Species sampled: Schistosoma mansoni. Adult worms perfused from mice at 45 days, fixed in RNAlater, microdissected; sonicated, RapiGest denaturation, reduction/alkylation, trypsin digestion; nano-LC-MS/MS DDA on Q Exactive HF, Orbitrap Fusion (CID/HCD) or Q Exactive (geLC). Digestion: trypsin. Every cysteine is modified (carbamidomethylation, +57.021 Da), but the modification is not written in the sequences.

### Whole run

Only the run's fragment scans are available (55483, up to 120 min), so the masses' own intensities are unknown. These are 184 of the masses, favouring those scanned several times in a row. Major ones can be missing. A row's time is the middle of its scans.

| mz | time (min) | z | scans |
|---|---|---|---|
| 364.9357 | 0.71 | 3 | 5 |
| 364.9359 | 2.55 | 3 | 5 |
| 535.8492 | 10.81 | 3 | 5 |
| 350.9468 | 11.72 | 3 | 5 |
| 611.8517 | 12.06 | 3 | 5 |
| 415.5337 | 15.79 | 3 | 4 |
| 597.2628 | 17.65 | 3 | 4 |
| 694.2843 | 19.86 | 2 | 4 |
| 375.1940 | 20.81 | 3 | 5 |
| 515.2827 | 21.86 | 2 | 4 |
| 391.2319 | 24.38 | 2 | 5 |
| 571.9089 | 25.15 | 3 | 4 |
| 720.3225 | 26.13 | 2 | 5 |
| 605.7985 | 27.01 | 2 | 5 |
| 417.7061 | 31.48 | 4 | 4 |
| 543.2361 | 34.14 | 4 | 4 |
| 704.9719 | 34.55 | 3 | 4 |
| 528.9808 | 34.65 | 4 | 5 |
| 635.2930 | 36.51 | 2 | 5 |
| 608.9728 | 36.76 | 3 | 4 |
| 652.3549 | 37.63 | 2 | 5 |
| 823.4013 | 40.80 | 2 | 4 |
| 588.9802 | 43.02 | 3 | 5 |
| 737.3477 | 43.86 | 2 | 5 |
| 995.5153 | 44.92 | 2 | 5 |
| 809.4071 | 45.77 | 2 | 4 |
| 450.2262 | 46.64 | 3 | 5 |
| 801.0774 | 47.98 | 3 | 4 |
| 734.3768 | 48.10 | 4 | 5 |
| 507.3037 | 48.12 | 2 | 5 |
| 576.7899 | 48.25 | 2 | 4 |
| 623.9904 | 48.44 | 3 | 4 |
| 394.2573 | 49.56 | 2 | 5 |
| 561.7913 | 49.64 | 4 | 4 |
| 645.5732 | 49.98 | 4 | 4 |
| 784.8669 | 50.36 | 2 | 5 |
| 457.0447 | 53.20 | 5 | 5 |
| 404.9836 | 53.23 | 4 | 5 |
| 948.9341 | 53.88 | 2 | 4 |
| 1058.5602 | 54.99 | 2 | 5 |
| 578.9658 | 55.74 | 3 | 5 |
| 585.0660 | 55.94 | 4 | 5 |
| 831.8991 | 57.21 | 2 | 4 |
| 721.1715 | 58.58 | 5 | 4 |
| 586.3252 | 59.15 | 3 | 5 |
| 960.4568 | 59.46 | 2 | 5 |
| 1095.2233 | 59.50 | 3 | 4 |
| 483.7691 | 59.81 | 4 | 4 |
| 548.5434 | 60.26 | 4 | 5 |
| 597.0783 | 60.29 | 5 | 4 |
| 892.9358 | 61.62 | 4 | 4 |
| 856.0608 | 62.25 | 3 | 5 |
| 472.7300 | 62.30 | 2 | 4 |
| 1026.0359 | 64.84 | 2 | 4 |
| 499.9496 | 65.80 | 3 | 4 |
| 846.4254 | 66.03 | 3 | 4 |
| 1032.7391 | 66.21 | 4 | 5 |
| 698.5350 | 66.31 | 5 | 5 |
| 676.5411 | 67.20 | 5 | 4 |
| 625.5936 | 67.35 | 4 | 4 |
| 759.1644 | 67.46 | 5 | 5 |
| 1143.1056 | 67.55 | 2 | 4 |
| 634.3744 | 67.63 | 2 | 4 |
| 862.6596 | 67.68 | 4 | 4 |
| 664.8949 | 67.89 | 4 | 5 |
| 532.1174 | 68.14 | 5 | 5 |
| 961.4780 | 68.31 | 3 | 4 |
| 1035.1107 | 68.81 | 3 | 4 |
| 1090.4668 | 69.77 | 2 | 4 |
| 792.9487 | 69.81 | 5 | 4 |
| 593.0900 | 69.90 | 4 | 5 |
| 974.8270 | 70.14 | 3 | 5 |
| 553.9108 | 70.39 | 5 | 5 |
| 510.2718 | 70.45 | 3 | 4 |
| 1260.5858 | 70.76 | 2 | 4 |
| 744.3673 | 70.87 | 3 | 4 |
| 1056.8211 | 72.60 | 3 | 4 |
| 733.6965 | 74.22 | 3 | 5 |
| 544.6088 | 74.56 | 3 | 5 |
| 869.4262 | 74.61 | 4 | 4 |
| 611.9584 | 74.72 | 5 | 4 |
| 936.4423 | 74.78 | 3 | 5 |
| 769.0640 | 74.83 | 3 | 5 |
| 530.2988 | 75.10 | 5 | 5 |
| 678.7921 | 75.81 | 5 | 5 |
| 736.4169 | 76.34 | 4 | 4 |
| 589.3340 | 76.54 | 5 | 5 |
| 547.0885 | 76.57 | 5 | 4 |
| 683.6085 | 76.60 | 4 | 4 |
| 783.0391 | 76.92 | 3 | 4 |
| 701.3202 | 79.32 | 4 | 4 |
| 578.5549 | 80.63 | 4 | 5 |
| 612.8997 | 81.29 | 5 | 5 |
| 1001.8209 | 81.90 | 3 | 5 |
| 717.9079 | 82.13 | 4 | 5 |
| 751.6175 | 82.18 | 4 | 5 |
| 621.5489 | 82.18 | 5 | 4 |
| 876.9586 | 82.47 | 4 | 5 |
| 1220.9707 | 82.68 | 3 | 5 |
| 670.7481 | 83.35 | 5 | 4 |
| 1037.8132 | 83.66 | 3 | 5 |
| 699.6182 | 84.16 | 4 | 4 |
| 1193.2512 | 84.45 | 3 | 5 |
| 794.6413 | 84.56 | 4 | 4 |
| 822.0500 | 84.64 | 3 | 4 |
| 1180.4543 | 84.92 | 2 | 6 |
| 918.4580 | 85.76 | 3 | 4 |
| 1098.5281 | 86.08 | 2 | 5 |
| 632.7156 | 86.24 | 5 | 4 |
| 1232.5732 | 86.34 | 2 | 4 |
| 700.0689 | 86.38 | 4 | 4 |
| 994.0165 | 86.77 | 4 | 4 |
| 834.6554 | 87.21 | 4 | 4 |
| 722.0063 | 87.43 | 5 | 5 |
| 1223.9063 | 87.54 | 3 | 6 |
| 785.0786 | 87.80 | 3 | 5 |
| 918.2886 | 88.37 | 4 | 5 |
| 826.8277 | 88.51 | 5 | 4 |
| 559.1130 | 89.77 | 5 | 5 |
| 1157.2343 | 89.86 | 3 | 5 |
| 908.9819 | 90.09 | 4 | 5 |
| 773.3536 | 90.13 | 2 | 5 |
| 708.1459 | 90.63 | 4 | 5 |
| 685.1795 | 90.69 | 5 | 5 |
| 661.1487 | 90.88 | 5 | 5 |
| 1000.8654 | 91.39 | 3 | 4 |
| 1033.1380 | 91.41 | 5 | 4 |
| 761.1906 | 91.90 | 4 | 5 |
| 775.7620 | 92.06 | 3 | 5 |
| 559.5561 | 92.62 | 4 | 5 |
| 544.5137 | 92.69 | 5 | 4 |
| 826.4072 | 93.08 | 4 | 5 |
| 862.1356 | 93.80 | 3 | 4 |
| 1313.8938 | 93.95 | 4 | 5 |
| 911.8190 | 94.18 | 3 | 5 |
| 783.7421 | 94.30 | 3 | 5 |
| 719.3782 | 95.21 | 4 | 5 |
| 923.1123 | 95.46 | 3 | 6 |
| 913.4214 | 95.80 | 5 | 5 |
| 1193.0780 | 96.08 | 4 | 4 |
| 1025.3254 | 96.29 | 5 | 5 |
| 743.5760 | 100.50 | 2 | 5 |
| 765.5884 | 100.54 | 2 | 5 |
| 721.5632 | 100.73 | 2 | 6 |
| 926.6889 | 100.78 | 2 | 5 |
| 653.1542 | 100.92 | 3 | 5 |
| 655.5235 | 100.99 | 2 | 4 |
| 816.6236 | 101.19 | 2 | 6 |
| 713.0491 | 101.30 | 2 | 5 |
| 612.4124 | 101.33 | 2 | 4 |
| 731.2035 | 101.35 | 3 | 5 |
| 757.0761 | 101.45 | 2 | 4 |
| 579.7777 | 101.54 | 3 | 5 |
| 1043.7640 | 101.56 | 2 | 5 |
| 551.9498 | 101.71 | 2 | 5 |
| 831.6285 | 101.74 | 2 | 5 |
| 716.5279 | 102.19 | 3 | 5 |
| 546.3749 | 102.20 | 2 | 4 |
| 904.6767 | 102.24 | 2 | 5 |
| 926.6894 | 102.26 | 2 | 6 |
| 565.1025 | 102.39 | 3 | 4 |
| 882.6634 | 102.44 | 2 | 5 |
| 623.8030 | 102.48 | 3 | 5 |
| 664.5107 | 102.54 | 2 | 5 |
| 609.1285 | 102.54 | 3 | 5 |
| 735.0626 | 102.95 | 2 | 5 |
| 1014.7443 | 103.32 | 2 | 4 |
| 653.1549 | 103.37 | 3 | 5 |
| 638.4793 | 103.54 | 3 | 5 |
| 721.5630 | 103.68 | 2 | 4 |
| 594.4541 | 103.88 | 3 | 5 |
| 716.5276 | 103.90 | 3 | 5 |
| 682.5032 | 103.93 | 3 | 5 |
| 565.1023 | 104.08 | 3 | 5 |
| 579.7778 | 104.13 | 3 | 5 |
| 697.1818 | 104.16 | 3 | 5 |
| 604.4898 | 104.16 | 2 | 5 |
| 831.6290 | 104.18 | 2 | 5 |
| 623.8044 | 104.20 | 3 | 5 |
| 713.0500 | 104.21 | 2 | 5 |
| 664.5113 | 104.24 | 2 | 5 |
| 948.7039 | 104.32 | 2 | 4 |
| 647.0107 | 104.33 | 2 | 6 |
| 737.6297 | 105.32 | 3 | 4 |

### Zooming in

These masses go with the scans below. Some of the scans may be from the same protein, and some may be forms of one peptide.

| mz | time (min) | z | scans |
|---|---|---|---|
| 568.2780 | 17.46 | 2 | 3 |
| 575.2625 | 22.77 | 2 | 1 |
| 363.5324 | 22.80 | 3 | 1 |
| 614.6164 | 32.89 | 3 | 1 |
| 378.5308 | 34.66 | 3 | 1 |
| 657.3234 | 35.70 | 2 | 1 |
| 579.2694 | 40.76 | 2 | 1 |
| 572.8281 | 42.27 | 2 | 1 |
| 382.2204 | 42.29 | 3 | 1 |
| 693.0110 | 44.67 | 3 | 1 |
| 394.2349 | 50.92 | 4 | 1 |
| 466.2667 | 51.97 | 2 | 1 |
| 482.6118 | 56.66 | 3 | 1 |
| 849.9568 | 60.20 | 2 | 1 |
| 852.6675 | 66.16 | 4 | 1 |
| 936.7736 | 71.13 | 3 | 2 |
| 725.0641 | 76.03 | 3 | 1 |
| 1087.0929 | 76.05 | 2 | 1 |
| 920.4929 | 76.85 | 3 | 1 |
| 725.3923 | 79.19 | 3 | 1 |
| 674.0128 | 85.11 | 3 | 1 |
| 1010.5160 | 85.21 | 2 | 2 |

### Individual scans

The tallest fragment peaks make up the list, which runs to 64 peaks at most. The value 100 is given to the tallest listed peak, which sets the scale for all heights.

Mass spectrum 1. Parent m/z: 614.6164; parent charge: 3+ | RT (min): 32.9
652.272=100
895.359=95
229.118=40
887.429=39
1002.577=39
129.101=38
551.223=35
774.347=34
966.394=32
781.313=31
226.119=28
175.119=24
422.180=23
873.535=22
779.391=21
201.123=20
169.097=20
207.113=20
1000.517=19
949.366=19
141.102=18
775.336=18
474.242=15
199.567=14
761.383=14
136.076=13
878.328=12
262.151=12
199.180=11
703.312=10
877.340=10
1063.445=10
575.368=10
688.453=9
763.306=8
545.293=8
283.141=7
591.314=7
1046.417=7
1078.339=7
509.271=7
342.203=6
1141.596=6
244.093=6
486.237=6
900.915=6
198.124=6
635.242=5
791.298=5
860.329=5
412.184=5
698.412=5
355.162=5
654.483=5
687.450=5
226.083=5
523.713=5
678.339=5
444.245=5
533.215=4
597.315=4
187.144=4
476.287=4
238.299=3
Top hit: SFKLDSTPANETECSR
Estimated confidence: 99%
Annotation:
y5: 652.272
y7: 895.359
internal LD: 229.118
y4: 551.223
y8: 966.394
y6: 781.313
y1: 175.119
y3: 422.180
b7: 779.391
internal LD-CO: 201.123
internal PA: 169.097
a2: 207.113
y8-NH3: 949.366
internal PA-CO: 141.102
b9++: 474.242
b7-H2O: 761.383
y7-NH3: 878.328
y2: 262.151
y7-H2O: 877.340
y9: 1063.445
y6-H2O: 763.306
internal PAN: 283.141
b5: 591.314
y9-NH3: 1046.417
internal NE: 244.093
y5-NH3: 635.242
internal PANE: 412.184
internal NE-H2O: 226.083
y9-NH3++: 523.713
b6: 678.339
internal KLDS: 444.245
y4-H2O: 533.215
b4: 476.287

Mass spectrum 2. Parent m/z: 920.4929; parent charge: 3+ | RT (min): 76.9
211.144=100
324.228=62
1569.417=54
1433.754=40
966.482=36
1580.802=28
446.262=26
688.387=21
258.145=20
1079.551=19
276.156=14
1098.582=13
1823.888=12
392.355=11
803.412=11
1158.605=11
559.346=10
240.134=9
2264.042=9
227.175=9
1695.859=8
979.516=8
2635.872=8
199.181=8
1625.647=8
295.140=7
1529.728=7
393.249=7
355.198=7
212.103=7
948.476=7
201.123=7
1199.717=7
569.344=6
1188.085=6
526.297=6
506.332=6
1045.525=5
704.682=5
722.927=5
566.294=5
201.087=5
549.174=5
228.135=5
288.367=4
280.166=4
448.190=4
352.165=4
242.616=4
Top hit: SIPILINNAGADFPEKIYDELGIEK
Estimated confidence: 99%
Annotation:
internal IPI: 324.228
y12: 1433.754
y8: 966.482
y13: 1580.802
y4: 446.262
y6: 688.387
y2-H2O: 258.145
y9: 1079.551
y2: 276.156
y16: 1823.888
y7: 803.412
y5: 559.346
y14: 1695.859
b4-H2O: 393.249
internal PEK: 355.198
y8-H2O: 948.476
b2: 201.123
b5-H2O: 506.332
b3-H2O: 280.166

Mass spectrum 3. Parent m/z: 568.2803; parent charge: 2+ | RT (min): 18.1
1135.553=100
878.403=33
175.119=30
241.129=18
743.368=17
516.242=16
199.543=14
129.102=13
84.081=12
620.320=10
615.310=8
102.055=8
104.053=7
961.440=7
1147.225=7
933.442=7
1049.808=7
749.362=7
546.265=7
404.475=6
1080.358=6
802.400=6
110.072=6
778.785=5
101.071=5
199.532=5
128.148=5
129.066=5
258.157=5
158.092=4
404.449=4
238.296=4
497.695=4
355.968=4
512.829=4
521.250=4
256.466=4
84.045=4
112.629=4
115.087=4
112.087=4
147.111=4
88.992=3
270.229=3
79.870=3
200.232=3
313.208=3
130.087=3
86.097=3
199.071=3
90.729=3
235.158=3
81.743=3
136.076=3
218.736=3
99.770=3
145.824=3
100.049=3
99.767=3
Top hit: TREEVQSMR
Estimated confidence: 99%
Annotation:
prec: 1135.553
y7: 878.403
y1: 175.119
b2-NH3: 241.129
b6: 743.368
b4: 516.242
y5: 620.320
b5: 615.310
immonium E: 102.055
immonium M: 104.053
b8: 961.440
a8: 933.442
y6: 749.362
immonium Q: 101.071
b2: 258.157
y1-NH3: 158.092
y4: 521.250
immonium E-H2O: 84.045
immonium R-NH3: 112.087

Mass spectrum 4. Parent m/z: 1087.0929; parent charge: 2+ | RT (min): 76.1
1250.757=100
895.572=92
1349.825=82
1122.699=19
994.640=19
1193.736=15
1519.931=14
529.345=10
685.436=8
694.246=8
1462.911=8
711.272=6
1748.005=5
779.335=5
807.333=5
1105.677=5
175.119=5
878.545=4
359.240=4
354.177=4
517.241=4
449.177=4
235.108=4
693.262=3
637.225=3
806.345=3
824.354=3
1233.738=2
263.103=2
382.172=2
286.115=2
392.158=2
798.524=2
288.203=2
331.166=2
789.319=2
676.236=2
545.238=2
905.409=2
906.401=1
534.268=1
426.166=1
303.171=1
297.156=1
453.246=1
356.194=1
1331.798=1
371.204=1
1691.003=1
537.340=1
Top hit: DFYGGNGIVGAQVPLGVGIALR
Estimated confidence: 99%
Annotation:
y13: 1250.757
y9: 895.572
y14: 1349.825
y11: 1122.699
y10: 994.640
y12: 1193.736
y16: 1519.931
y5: 529.345
y7: 685.436
b7-NH3: 694.246
y15: 1462.911
b7: 711.272
y19: 1748.005
b8-NH3: 807.333
y11-NH3: 1105.677
y1: 175.119
y9-NH3: 878.545
y3: 359.240
a2: 235.108
b7-H2O: 693.262
b6-NH3: 637.225
b8-H2O: 806.345
b8: 824.354
y13-NH3: 1233.738
b2: 263.103
internal GGNG: 286.115
internal YGGN: 392.158
y8: 798.524
y2: 288.203
b9-H2O: 905.409
b9-NH3: 906.401
b3: 426.166
internal VGAQ: 356.194
y18: 1691.003
internal PLGVGI: 537.340

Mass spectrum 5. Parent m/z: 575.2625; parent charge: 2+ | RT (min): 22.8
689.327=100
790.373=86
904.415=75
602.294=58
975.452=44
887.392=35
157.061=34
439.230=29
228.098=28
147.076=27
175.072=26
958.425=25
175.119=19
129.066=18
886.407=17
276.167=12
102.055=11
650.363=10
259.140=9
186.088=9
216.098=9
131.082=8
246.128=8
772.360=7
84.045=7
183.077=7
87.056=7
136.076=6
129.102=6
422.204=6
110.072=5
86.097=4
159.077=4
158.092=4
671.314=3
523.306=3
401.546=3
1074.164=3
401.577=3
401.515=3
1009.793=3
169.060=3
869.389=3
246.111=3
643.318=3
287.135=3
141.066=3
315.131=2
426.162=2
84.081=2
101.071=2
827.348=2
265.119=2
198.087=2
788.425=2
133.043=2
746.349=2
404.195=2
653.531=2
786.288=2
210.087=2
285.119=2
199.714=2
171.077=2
Top hit: SSANTSYYTR
Estimated confidence: 99%
Annotation:
y5: 689.327
y6: 790.373
y7: 904.415
y4: 602.294
y8: 975.452
y7-NH3: 887.392
b2-H2O: 157.061
y3: 439.230
b3-H2O: 228.098
a2: 147.076
b2: 175.072
y8-NH3: 958.425
y1: 175.119
y7-H2O: 886.407
y2: 276.167
y2-NH3: 259.140
internal AN: 186.088
internal NT: 216.098
internal SA-CO: 131.082
y6-H2O: 772.360
immonium N: 87.056
immonium Y: 136.076
y3-NH3: 422.204
internal SA: 159.077
y1-NH3: 158.092
y5-H2O: 671.314
b3: 246.111
internal ANT: 287.135
internal SA-H2O: 141.066
internal YT: 265.119
internal NT-H2O: 198.087

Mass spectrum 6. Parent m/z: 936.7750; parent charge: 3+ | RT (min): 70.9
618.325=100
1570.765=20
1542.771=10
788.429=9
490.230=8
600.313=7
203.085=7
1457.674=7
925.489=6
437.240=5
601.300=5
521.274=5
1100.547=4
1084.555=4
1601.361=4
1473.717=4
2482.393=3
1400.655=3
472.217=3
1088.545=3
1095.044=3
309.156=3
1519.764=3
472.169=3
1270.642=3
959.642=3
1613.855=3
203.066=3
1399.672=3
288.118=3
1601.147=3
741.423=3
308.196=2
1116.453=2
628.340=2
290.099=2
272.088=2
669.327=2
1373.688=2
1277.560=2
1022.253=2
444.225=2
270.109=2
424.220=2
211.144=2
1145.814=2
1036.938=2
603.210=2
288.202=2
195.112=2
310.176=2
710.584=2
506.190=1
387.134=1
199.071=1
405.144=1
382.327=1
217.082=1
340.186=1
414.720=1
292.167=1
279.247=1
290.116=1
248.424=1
Top hit: AMSDSEPPLETMFGNIYHGIPPNYK
Estimated confidence: 90%
Annotation:
y5: 618.325
y7: 788.429
b2: 203.085
y8: 925.489
internal EPPL: 437.240
y5-NH3: 601.300
y4: 521.274
internal PPNY: 472.217
y9: 1088.545
internal PPN: 309.156
y13: 1519.764
internal SD: 203.066
internal PPL: 308.196
internal SDS: 290.099
internal SDS-H2O: 272.088
internal PPLETM: 669.327
y3: 424.220
internal PL: 211.144
b6-H2O: 603.210
internal PP: 195.112
y2: 310.176
b4-H2O: 387.134
internal SE-H2O: 199.071
b4: 405.144
internal SE: 217.082
internal PLE: 340.186
y2-H2O: 292.167
b3: 290.116

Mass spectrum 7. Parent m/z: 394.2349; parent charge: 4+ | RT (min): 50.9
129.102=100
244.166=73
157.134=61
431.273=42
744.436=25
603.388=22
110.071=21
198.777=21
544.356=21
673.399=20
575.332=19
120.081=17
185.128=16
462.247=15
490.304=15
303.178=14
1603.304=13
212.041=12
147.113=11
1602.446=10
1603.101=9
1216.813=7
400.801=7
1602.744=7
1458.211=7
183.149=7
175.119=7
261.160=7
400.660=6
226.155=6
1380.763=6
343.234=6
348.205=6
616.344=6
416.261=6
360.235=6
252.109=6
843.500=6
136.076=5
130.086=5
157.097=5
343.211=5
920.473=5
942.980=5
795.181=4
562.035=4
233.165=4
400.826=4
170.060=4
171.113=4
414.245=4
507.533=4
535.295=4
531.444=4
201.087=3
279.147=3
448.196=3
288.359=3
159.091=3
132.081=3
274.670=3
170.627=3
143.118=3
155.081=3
Top hit: GVPIHNIVAELAGRK
Estimated confidence: 99%
Annotation:
a2: 129.102
y4: 431.273
y7: 744.436
immonium H: 110.071
y5: 544.356
y6: 673.399
internal PIHNI: 575.332
internal PIHN: 462.247
y1: 147.113
a3: 226.155
internal PIH: 348.205
y3: 360.235
y8: 843.500
y1-NH3: 130.086
b2: 157.097
y3-NH3: 343.211
y4-NH3: 414.245

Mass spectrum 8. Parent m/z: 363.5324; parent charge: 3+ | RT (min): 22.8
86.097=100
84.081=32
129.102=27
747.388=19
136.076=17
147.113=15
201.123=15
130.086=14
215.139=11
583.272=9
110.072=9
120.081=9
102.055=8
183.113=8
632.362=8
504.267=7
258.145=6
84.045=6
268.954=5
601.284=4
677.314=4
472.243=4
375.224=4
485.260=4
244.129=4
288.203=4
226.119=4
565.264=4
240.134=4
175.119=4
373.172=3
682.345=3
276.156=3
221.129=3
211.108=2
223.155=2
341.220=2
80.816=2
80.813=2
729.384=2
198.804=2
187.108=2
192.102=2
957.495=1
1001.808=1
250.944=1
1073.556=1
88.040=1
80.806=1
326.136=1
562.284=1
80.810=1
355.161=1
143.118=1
Top hit: IEVDKEVEK
Estimated confidence: 99%
Annotation:
immonium L/I: 86.097
immonium K-NH3: 84.081
y1-H2O: 129.102
y6: 747.388
y1: 147.113
y1-NH3: 130.086
a2: 215.139
immonium E: 102.055
y5: 632.362
y4: 504.267
y2-H2O: 258.145
immonium E-H2O: 84.045
internal EVDK: 472.243
y3: 375.224
internal DK: 244.129
internal DKE: 373.172
y2: 276.156
y6-H2O: 729.384
y8-H2O: 957.495
immonium D: 88.040
internal DKE-H2O: 355.161

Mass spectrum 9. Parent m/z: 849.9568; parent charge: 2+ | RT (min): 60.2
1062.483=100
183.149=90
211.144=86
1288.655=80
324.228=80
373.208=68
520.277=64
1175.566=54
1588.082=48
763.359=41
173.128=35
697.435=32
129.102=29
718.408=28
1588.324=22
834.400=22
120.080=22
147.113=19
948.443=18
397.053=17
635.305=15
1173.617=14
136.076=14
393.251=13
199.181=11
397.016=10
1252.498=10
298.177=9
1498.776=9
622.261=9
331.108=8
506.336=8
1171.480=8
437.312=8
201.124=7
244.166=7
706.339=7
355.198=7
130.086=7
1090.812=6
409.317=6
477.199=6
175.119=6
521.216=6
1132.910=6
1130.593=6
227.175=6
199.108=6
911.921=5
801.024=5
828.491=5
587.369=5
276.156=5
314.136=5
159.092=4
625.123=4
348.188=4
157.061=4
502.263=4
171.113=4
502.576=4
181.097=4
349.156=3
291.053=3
Relative to scan 2, the neutral mass is about 1060.56 Da lighter. The peaks in common include scan 2's b2 and y2. Shifted by that mass: scan 2's y14 to 635.305 (y5 here).
Top hit: SIPILINNAGADFPEK
Estimated confidence: 99%
Annotation:
y10: 1062.483
internal IP-CO: 183.149
internal IP: 211.144
y12: 1288.655
internal IPI: 324.228
y3: 373.208
y4: 520.277
y11: 1175.566
y7: 763.359
a2: 173.128
y1-H2O: 129.102
y8: 834.400
immonium F: 120.080
y1: 147.113
y9: 948.443
y5: 635.305
b4-H2O: 393.251
internal IL-CO: 199.181
b3: 298.177
b5-H2O: 506.336
internal IPIL: 437.312
b2: 201.124
y6: 706.339
y3-H2O: 355.198
y1-NH3: 130.086
internal IL: 227.175
y2: 276.156
y4-H2O: 502.263

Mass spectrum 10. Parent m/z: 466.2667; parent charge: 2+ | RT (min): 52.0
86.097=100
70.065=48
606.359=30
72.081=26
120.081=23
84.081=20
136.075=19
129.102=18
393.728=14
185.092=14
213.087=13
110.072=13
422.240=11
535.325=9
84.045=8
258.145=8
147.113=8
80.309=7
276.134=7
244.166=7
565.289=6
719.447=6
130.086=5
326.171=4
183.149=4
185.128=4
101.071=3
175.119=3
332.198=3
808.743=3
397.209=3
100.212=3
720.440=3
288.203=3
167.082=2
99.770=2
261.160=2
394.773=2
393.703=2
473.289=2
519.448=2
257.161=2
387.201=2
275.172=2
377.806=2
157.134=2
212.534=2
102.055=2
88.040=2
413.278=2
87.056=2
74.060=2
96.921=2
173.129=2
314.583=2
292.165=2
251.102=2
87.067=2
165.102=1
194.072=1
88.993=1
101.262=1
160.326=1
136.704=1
Top hit: DPIALFQK
Estimated confidence: 99%
Annotation:
immonium L/I: 86.097
immonium P: 70.065
y5: 606.359
immonium F: 120.081
immonium K-NH3: 84.081
y1-H2O: 129.102
a2: 185.092
b2: 213.087
y3: 422.240
y4: 535.325
immonium Q-NH3: 84.045
y2-NH3: 258.145
y1: 147.113
internal FQ: 276.134
y6: 719.447
y1-NH3: 130.086
b3: 326.171
internal IA: 185.128
immonium Q: 101.071
internal ALF: 332.198
b4: 397.209
internal LF: 261.160
y2-H2O: 257.161
y2: 275.172
internal IA-CO: 157.134
a1: 88.040

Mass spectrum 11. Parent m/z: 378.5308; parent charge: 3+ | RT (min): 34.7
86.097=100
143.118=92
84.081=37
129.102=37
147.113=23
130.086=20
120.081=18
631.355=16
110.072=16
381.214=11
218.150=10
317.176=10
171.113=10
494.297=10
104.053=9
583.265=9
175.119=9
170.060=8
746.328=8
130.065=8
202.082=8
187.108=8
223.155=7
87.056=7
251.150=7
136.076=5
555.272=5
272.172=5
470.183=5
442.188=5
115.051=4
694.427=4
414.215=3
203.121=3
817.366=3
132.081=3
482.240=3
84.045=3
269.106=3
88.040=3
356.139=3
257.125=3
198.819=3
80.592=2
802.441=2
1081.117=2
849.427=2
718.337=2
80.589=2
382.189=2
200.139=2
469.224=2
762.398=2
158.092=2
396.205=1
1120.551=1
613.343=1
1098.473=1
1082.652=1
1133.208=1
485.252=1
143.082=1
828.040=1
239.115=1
Top hit: GLGGSMHLYAK
Estimated confidence: 99%
Annotation:
immonium L/I: 86.097
a2: 143.118
immonium K-NH3: 84.081
y1-H2O: 129.102
y1: 147.113
y1-NH3: 130.086
y5: 631.355
immonium H: 110.072
y3: 381.214
y2: 218.150
b2: 171.113
y4: 494.297
immonium M: 104.053
internal GGS: 202.082
internal HL-CO: 223.155
internal GG-CO: 87.056
internal HL: 251.150
immonium Y: 136.076
internal GG: 115.051
internal HLY: 414.215
y9++: 482.240
internal MH: 269.106
internal SMH: 356.139
y7: 849.427
internal MHL: 382.189
a3: 200.139
internal SMHL: 469.224
y6: 762.398
internal HLYA: 485.252

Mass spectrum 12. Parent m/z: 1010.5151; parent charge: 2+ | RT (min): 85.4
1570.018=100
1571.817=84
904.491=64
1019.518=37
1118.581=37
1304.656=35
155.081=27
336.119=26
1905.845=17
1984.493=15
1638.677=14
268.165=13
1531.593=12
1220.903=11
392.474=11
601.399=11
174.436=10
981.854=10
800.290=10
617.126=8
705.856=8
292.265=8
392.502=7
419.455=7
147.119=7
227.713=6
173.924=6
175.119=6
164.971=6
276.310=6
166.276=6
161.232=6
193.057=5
Top hit: GDYIPGLWVDGMDILTVR
Estimated confidence: 90%
Annotation:
y14: 1571.817
y8: 904.491
y9: 1019.518
y10: 1118.581
y11: 1304.656
internal PG: 155.081
b3: 336.119
internal IPG: 268.165
y5: 601.399
y1: 175.119

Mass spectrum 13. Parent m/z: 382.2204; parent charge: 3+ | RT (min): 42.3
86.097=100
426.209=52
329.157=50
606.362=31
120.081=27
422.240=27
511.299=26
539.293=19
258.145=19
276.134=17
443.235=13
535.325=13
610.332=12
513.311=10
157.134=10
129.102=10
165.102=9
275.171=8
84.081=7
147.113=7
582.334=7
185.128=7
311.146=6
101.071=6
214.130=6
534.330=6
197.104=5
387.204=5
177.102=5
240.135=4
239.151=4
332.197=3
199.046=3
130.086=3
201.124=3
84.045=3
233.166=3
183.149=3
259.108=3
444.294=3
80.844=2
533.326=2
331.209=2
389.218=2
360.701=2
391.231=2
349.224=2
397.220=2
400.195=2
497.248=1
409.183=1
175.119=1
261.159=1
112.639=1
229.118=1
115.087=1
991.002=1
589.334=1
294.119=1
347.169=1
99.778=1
Compared with scan 10, the neutral mass is about 213.12 Da heavier. Recurring here: that scan's y1, y2, y3, y4 and y5. Moved by the same mass: that scan's b2 to 426.209 (b4 here), b3 to 539.293 (b5 here), b4 to 610.332 (b6 here).
Top hit: GRDPIALFQK
Estimated confidence: 99%
Annotation:
immonium L/I: 86.097
b4: 426.209
b3: 329.157
y5: 606.362
immonium F: 120.081
y3: 422.240
a5: 511.299
b5: 539.293
y2-NH3: 258.145
internal FQ: 276.134
y4: 535.325
b6: 610.332
internal IA-CO: 157.134
y1-H2O: 129.102
y2: 275.171
immonium K-NH3: 84.081
y1: 147.113
a6: 582.334
internal IA: 185.128
b3-H2O: 311.146
immonium Q: 101.071
b2: 214.130
b2-NH3: 197.104
internal ALF: 332.197
y1-NH3: 130.086
immonium Q-NH3: 84.045
internal LF-CO: 233.166
internal LFQ: 389.218
b4-NH3: 409.183
internal LF: 261.159
y5-NH3: 589.334

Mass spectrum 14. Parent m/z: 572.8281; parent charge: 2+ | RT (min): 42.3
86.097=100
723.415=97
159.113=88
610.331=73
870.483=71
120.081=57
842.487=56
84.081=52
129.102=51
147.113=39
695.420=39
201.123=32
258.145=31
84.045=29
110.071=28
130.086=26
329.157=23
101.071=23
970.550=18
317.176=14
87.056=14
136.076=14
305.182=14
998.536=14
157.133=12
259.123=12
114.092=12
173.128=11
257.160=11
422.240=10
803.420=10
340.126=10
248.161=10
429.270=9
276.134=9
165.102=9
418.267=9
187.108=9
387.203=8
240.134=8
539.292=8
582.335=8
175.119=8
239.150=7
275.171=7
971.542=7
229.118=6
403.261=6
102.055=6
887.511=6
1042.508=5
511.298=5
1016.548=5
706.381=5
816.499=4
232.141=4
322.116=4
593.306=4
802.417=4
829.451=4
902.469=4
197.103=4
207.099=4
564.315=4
Same neutral mass as scan 13, at another charge and at about the same time. Shared peaks include that scan's b3, b5, b6, y1, y2 and y3.
Top hit: GRDPIALFQK
Estimated confidence: 99%
Annotation:
immonium L/I: 86.097
b7: 723.415
b6: 610.331
b8: 870.483
immonium F: 120.081
a8: 842.487
immonium K-NH3: 84.081
y1-H2O: 129.102
y1: 147.113
a7: 695.420
y2-NH3: 258.145
immonium Q-NH3: 84.045
y1-NH3: 130.086
b3: 329.157
immonium Q: 101.071
a9: 970.550
b9: 998.536
y2-H2O: 257.160
y3: 422.240
internal FQ: 276.134
b5: 539.292
a6: 582.335
y2: 275.171
a5: 511.298
b7-NH3: 706.381
y7: 816.499
b6-NH3: 593.306
b2-NH3: 197.103
prec-NH3++: 564.315

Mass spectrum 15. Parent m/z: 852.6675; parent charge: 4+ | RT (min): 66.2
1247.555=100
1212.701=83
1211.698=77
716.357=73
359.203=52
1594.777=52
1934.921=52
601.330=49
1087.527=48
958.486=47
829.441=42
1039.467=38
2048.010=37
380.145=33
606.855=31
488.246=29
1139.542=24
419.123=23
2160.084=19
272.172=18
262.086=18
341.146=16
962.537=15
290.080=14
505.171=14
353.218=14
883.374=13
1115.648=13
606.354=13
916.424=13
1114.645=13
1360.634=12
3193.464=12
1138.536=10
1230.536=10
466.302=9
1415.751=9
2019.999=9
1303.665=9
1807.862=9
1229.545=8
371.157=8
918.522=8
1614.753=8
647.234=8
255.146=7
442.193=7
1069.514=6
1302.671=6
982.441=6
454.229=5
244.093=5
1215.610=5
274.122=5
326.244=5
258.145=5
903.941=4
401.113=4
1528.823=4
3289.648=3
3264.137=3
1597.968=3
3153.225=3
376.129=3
Top hit: TCNEKPSVLSVHLEPDQLICEELDLESPR
Estimated confidence: 99%
Annotation:
y10: 1247.555
y6: 716.357
y3: 359.203
b14: 1594.777
b17: 1934.921
y5: 601.330
y9: 1087.527
y8: 958.486
y7: 829.441
b18: 2048.010
y4: 488.246
internal CEE: 419.123
y2: 272.172
b2: 262.086
internal PDQ: 341.146
internal CE: 290.080
b4: 505.171
b8: 916.424
y11: 1360.634
y10-NH3: 1230.536
y10-H2O: 1229.545
y2-NH3: 255.146
y9-H2O: 1069.514
internal PDQL: 454.229
internal NE: 244.093
b11: 1215.610
internal IC: 274.122
internal EK: 258.145
b16++: 903.941
internal CEE-H2O: 401.113
b3: 376.129

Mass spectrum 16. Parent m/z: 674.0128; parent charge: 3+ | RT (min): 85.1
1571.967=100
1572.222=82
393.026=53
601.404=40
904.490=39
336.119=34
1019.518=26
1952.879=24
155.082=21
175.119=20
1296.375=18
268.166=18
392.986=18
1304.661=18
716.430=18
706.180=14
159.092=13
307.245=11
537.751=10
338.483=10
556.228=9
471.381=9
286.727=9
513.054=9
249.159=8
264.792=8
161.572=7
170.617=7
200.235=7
Same neutral mass as scan 12, at another charge and at about the same time. Shared peaks include that scan's b3, y1, y5, y8, y9 and y11.
Top hit: GDYIPGLWVDGMDILTVR
Estimated confidence: 90%
Annotation:
y5: 601.404
y8: 904.490
b3: 336.119
y9: 1019.518
y1: 175.119
internal IPG: 268.166
y11: 1304.661
y6: 716.430
immonium W: 159.092

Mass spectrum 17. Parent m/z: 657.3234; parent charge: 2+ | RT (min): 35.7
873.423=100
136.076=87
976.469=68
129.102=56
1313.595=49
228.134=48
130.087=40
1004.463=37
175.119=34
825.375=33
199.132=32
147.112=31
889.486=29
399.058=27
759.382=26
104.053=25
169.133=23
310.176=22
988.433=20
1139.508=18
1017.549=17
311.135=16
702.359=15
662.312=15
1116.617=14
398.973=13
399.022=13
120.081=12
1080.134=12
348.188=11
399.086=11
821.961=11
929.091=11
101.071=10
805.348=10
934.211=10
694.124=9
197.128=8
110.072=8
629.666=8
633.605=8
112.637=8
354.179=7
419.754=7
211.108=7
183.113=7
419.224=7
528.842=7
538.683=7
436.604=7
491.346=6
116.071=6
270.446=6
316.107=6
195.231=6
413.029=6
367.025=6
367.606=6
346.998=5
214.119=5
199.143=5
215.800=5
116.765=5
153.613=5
Top hit: RMETALGNMYK
Estimated confidence: 98%
Annotation:
b8: 873.423
immonium Y: 136.076
a9: 976.469
y1-H2O: 129.102
y1-NH3: 130.087
b9: 1004.463
y1: 147.112
b7: 759.382
immonium M: 104.053
y2: 310.176
b6: 702.359

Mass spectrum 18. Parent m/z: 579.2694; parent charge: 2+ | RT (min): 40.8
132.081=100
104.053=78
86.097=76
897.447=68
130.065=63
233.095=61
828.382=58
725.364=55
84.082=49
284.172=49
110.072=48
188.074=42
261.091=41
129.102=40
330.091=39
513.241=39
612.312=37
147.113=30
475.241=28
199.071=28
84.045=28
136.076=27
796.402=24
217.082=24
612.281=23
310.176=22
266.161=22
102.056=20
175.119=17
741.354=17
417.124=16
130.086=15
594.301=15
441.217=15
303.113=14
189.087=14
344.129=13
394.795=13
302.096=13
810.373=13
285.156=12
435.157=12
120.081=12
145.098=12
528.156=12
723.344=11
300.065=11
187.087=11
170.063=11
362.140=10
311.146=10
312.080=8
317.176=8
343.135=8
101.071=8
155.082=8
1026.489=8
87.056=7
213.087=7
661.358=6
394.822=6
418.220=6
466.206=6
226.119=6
Top hit: METALGNMYK
Estimated confidence: 99%
Annotation:
immonium M: 104.053
immonium L/I: 86.097
y8: 897.447
a2: 233.095
y6: 725.364
immonium K-NH3: 84.082
b2: 261.091
y1-H2O: 129.102
y1: 147.113
immonium E-H2O: 84.045
immonium Y: 136.076
y7: 796.402
y5: 612.281
y2: 310.176
immonium E: 102.056
y1-NH3: 130.086
y3: 441.217
internal GNM: 303.113
b3-H2O: 344.129
internal LGN: 285.156
b3: 362.140
y9: 1026.489
immonium N: 87.056

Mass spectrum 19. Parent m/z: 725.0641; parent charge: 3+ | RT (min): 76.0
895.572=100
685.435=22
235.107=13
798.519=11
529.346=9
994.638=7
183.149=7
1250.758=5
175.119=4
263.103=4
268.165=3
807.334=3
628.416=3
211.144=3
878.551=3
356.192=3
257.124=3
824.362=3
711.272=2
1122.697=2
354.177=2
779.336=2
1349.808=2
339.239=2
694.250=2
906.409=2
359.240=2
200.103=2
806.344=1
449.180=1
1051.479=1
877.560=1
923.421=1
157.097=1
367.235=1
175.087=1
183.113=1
Same neutral mass as scan 4, at another charge and at about the same time. Shared peaks include scan 4's y3, y5, y7, y8, y9, y10, y11 and y13.
Top hit: DFYGGNGIVGAQVPLGVGIALR
Estimated confidence: 99%
Annotation:
y9: 895.572
y7: 685.435
a2: 235.107
y8: 798.519
y5: 529.346
y10: 994.638
internal PL-CO: 183.149
y13: 1250.758
y1: 175.119
b2: 263.103
internal PLG: 268.165
b8-NH3: 807.334
y6: 628.416
internal PL: 211.144
y9-NH3: 878.551
internal VGAQ: 356.192
internal GAQ: 257.124
b8: 824.362
b7: 711.272
y11: 1122.697
b7-NH3: 694.250
y3: 359.240
internal AQ: 200.103
b8-H2O: 806.344
b11: 1051.479
b9: 923.421
internal VG: 157.097
internal VPLG: 367.235

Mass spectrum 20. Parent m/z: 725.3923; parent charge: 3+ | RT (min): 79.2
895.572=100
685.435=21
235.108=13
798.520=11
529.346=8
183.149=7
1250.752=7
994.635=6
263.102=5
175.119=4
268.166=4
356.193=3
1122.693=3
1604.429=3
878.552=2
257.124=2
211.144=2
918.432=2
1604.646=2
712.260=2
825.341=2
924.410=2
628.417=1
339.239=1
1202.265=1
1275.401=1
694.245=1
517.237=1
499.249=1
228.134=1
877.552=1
Compared with scan 4, the neutral mass is about 0.98 Da heavier. Shared peaks include scan 4's y1, y5, y7, y8, y9, y10, y11 and y13. Moved by the same mass: that scan's b7 to 712.260, b8 to 825.341.
Top hit: DFYGGN[+0.9840]GIVGAQVPLGVGIALR
Estimated confidence: 90%
Annotation:
y9: 895.572
y7: 685.435
a2: 235.108
y8: 798.520
y5: 529.346
internal PL-CO: 183.149
y13: 1250.752
y10: 994.635
b2: 263.102
y1: 175.119
internal PLG: 268.166
internal VGAQ: 356.193
y11: 1122.693
y9-NH3: 878.552
internal GAQ: 257.124
internal PL: 211.144
b7: 712.260
b8: 825.341
b9: 924.410
y6: 628.417
b7-H2O: 694.245
internal QV: 228.134

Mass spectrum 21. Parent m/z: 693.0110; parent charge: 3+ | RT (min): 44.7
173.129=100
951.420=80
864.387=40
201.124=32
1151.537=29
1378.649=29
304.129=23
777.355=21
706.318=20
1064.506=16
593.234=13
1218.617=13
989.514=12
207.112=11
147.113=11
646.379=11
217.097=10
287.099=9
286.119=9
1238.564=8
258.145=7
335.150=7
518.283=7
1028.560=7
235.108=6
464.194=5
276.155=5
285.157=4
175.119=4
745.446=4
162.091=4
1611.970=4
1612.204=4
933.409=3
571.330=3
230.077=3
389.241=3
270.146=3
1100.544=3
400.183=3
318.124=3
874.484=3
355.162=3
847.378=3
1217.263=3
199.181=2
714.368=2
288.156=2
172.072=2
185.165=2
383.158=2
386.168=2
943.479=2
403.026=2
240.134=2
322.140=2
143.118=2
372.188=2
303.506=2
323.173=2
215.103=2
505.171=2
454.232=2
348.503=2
Top hit: SIVDNGLCTQDEVKEIEK
Estimated confidence: 99%
Annotation:
a2: 173.129
b2: 201.124
y11: 1378.649
y10: 1218.617
y8: 989.514
y1: 147.113
y5: 646.379
internal DNG: 287.099
y2-H2O: 258.145
y4: 518.283
y2: 276.155
internal NGL: 285.157
y6: 745.446
y3: 389.241
y9-NH3: 1100.544
internal DNGL: 400.183
y7: 874.484
internal VDNG: 386.168
internal CTQD: 505.171

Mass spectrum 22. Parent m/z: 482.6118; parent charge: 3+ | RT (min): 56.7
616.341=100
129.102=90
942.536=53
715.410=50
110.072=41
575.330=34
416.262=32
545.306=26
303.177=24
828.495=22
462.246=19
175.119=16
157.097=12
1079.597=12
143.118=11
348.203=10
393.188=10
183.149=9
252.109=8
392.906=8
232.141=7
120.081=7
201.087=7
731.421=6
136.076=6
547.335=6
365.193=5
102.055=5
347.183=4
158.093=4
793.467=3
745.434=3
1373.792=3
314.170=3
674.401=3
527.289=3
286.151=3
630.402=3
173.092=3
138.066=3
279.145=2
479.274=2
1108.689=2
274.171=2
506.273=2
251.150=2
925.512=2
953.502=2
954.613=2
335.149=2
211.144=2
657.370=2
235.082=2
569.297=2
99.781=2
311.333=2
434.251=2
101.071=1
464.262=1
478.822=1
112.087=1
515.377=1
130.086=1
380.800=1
Against scan 7, this peptide measures about 128.10 Da lighter. Recurring here: scan 7's b2. Moved by the same mass: scan 7's y3 to 232.141 (y2 here), y4 to 303.177 (y3 here), y5 to 416.262 (y4 here), y6 to 545.306 (y5 here), y7 to 616.341 (y6 here).
Top hit: GVPIHNIVAELAGR
Estimated confidence: 99%
Annotation:
y6: 616.341
a2: 129.102
y9: 942.536
y7: 715.410
immonium H: 110.072
internal PIHNI: 575.330
y4: 416.262
y5: 545.306
y3: 303.177
y8: 828.495
internal PIHN: 462.246
y1: 175.119
b2: 157.097
y10: 1079.597
internal PIH: 348.203
internal PI-CO: 183.149
internal HN: 252.109
y2: 232.141
internal AE: 201.087
b7: 731.421
internal IHN: 365.193
immonium E: 102.055
y1-NH3: 158.093
internal AEL: 314.170
internal PIHNIV: 674.401
y5-H2O: 527.289
y3-NH3: 286.151
internal AE-CO: 173.092
internal IH: 251.150
y9-NH3: 925.512
internal PI: 211.144
internal HNIV: 464.262
immonium R-NH3: 112.087

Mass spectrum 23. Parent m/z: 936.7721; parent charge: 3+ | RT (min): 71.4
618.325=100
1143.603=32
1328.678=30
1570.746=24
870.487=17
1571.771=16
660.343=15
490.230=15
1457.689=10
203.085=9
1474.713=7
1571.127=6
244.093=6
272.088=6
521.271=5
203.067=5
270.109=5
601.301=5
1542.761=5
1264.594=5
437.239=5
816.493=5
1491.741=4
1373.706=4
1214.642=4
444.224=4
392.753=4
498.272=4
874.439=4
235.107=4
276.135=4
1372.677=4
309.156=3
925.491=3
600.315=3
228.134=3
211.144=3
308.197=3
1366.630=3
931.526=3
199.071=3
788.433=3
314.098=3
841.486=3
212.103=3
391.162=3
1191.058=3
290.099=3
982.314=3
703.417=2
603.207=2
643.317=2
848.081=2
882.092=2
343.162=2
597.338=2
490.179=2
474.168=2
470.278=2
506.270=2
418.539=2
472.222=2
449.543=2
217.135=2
The same precursor as scan 6 and at about the same time. The peaks in common include that scan's b2, y4, y5, y7 and y8.
Top hit: AMSDSEPPLETMFGNIYHGIPPNYK
Estimated confidence: 90%
Annotation:
y5: 618.325
b2: 203.085
internal SDS-H2O: 272.088
y4: 521.271
y5-NH3: 601.301
internal EPPL: 437.239
internal PPN: 309.156
y8: 925.491
internal PPL: 308.197
y7: 788.433
internal SDS: 290.099
b6-H2O: 603.207
b5-H2O: 474.168
internal PPNY: 472.222

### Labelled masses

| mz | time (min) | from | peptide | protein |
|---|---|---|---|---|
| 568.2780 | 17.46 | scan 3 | TREEVQSMR | Pyruvate dehydrogenase E1 component subunit alpha (G4VT40) |
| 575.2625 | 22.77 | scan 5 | SSANTSYYTR | Pyruvate dehydrogenase E1 component subunit alpha (G4VT40) |
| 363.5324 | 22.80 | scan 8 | IEVDKEVEK | Pyruvate dehydrogenase E1 component subunit alpha (G4VT40) |
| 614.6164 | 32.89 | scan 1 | SFKLDSTPANETECSR | Pyruvate dehydrogenase E1 component subunit alpha (G4VT40) |
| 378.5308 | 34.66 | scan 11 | GLGGSMHLYAK | Pyruvate dehydrogenase E1 component subunit alpha (G4VT40) |
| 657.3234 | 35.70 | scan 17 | RMETALGNMYK | Pyruvate dehydrogenase E1 component subunit alpha (G4VT40) |
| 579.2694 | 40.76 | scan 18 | METALGNMYK | Pyruvate dehydrogenase E1 component subunit alpha (G4VT40) |
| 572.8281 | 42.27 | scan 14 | GRDPIALFQK | Pyruvate dehydrogenase E1 component subunit alpha (G4VT40) |
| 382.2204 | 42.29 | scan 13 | GRDPIALFQK | Pyruvate dehydrogenase E1 component subunit alpha (G4VT40) |
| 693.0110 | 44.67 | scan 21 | SIVDNGLCTQDEVKEIEK | Pyruvate dehydrogenase E1 component subunit alpha (G4VT40) |
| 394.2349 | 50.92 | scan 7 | GVPIHNIVAELAGRK | Pyruvate dehydrogenase E1 component subunit alpha (G4VT40) |
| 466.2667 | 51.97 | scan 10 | DPIALFQK | Pyruvate dehydrogenase E1 component subunit alpha (G4VT40) |
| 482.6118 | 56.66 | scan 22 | GVPIHNIVAELAGR | Pyruvate dehydrogenase E1 component subunit alpha (G4VT40) |
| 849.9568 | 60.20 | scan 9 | SIPILINNAGADFPEK | Retinol dehydrogenase 12 (A0A5K4F5X6) |
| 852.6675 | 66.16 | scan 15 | TCNEKPSVLSVHLEPDQLICEELDLESPR | Retinol dehydrogenase 12 (A0A5K4F5X6) |
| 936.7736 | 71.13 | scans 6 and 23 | AMSDSEPPLETMFGNIYHGIPPNYK | Pyruvate dehydrogenase E1 component subunit alpha (G4VT40) |
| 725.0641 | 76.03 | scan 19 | DFYGGNGIVGAQVPLGVGIALR | Pyruvate dehydrogenase E1 component subunit alpha (G4VT40) |
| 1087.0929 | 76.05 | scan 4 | DFYGGNGIVGAQVPLGVGIALR | Pyruvate dehydrogenase E1 component subunit alpha (G4VT40) |
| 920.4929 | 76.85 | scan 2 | SIPILINNAGADFPEKIYDELGIEK | Retinol dehydrogenase 12 (A0A5K4F5X6) |
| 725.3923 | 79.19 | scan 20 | DFYGGN[+0.9840]GIVGAQVPLGVGIALR | Pyruvate dehydrogenase E1 component subunit alpha (G4VT40) |
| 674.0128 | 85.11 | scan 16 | GDYIPGLWVDGMDILTVR | Pyruvate dehydrogenase E1 component subunit alpha (G4VT40) |
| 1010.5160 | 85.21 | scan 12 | GDYIPGLWVDGMDILTVR | Pyruvate dehydrogenase E1 component subunit alpha (G4VT40) |

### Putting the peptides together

- Scans 1, 3, 4, 5, 6, 7, 8, 10, 11, 12, 13, 14, 16, 17, 18, 19, 20, 21, 22 and 23: 15 peptides of Pyruvate dehydrogenase E1 component subunit alpha (G4VT40). These scans cover residues 42-57, 72-82, 127-141, 147-179, 235-262, 302-310, 312-339 and 343-376 of its 393 residues.
- Scans 2, 9 and 15: 3 peptides of Retinol dehydrogenase 12 (A0A5K4F5X6). These scans cover residues 95-123 and 138-162 of its 338 residues.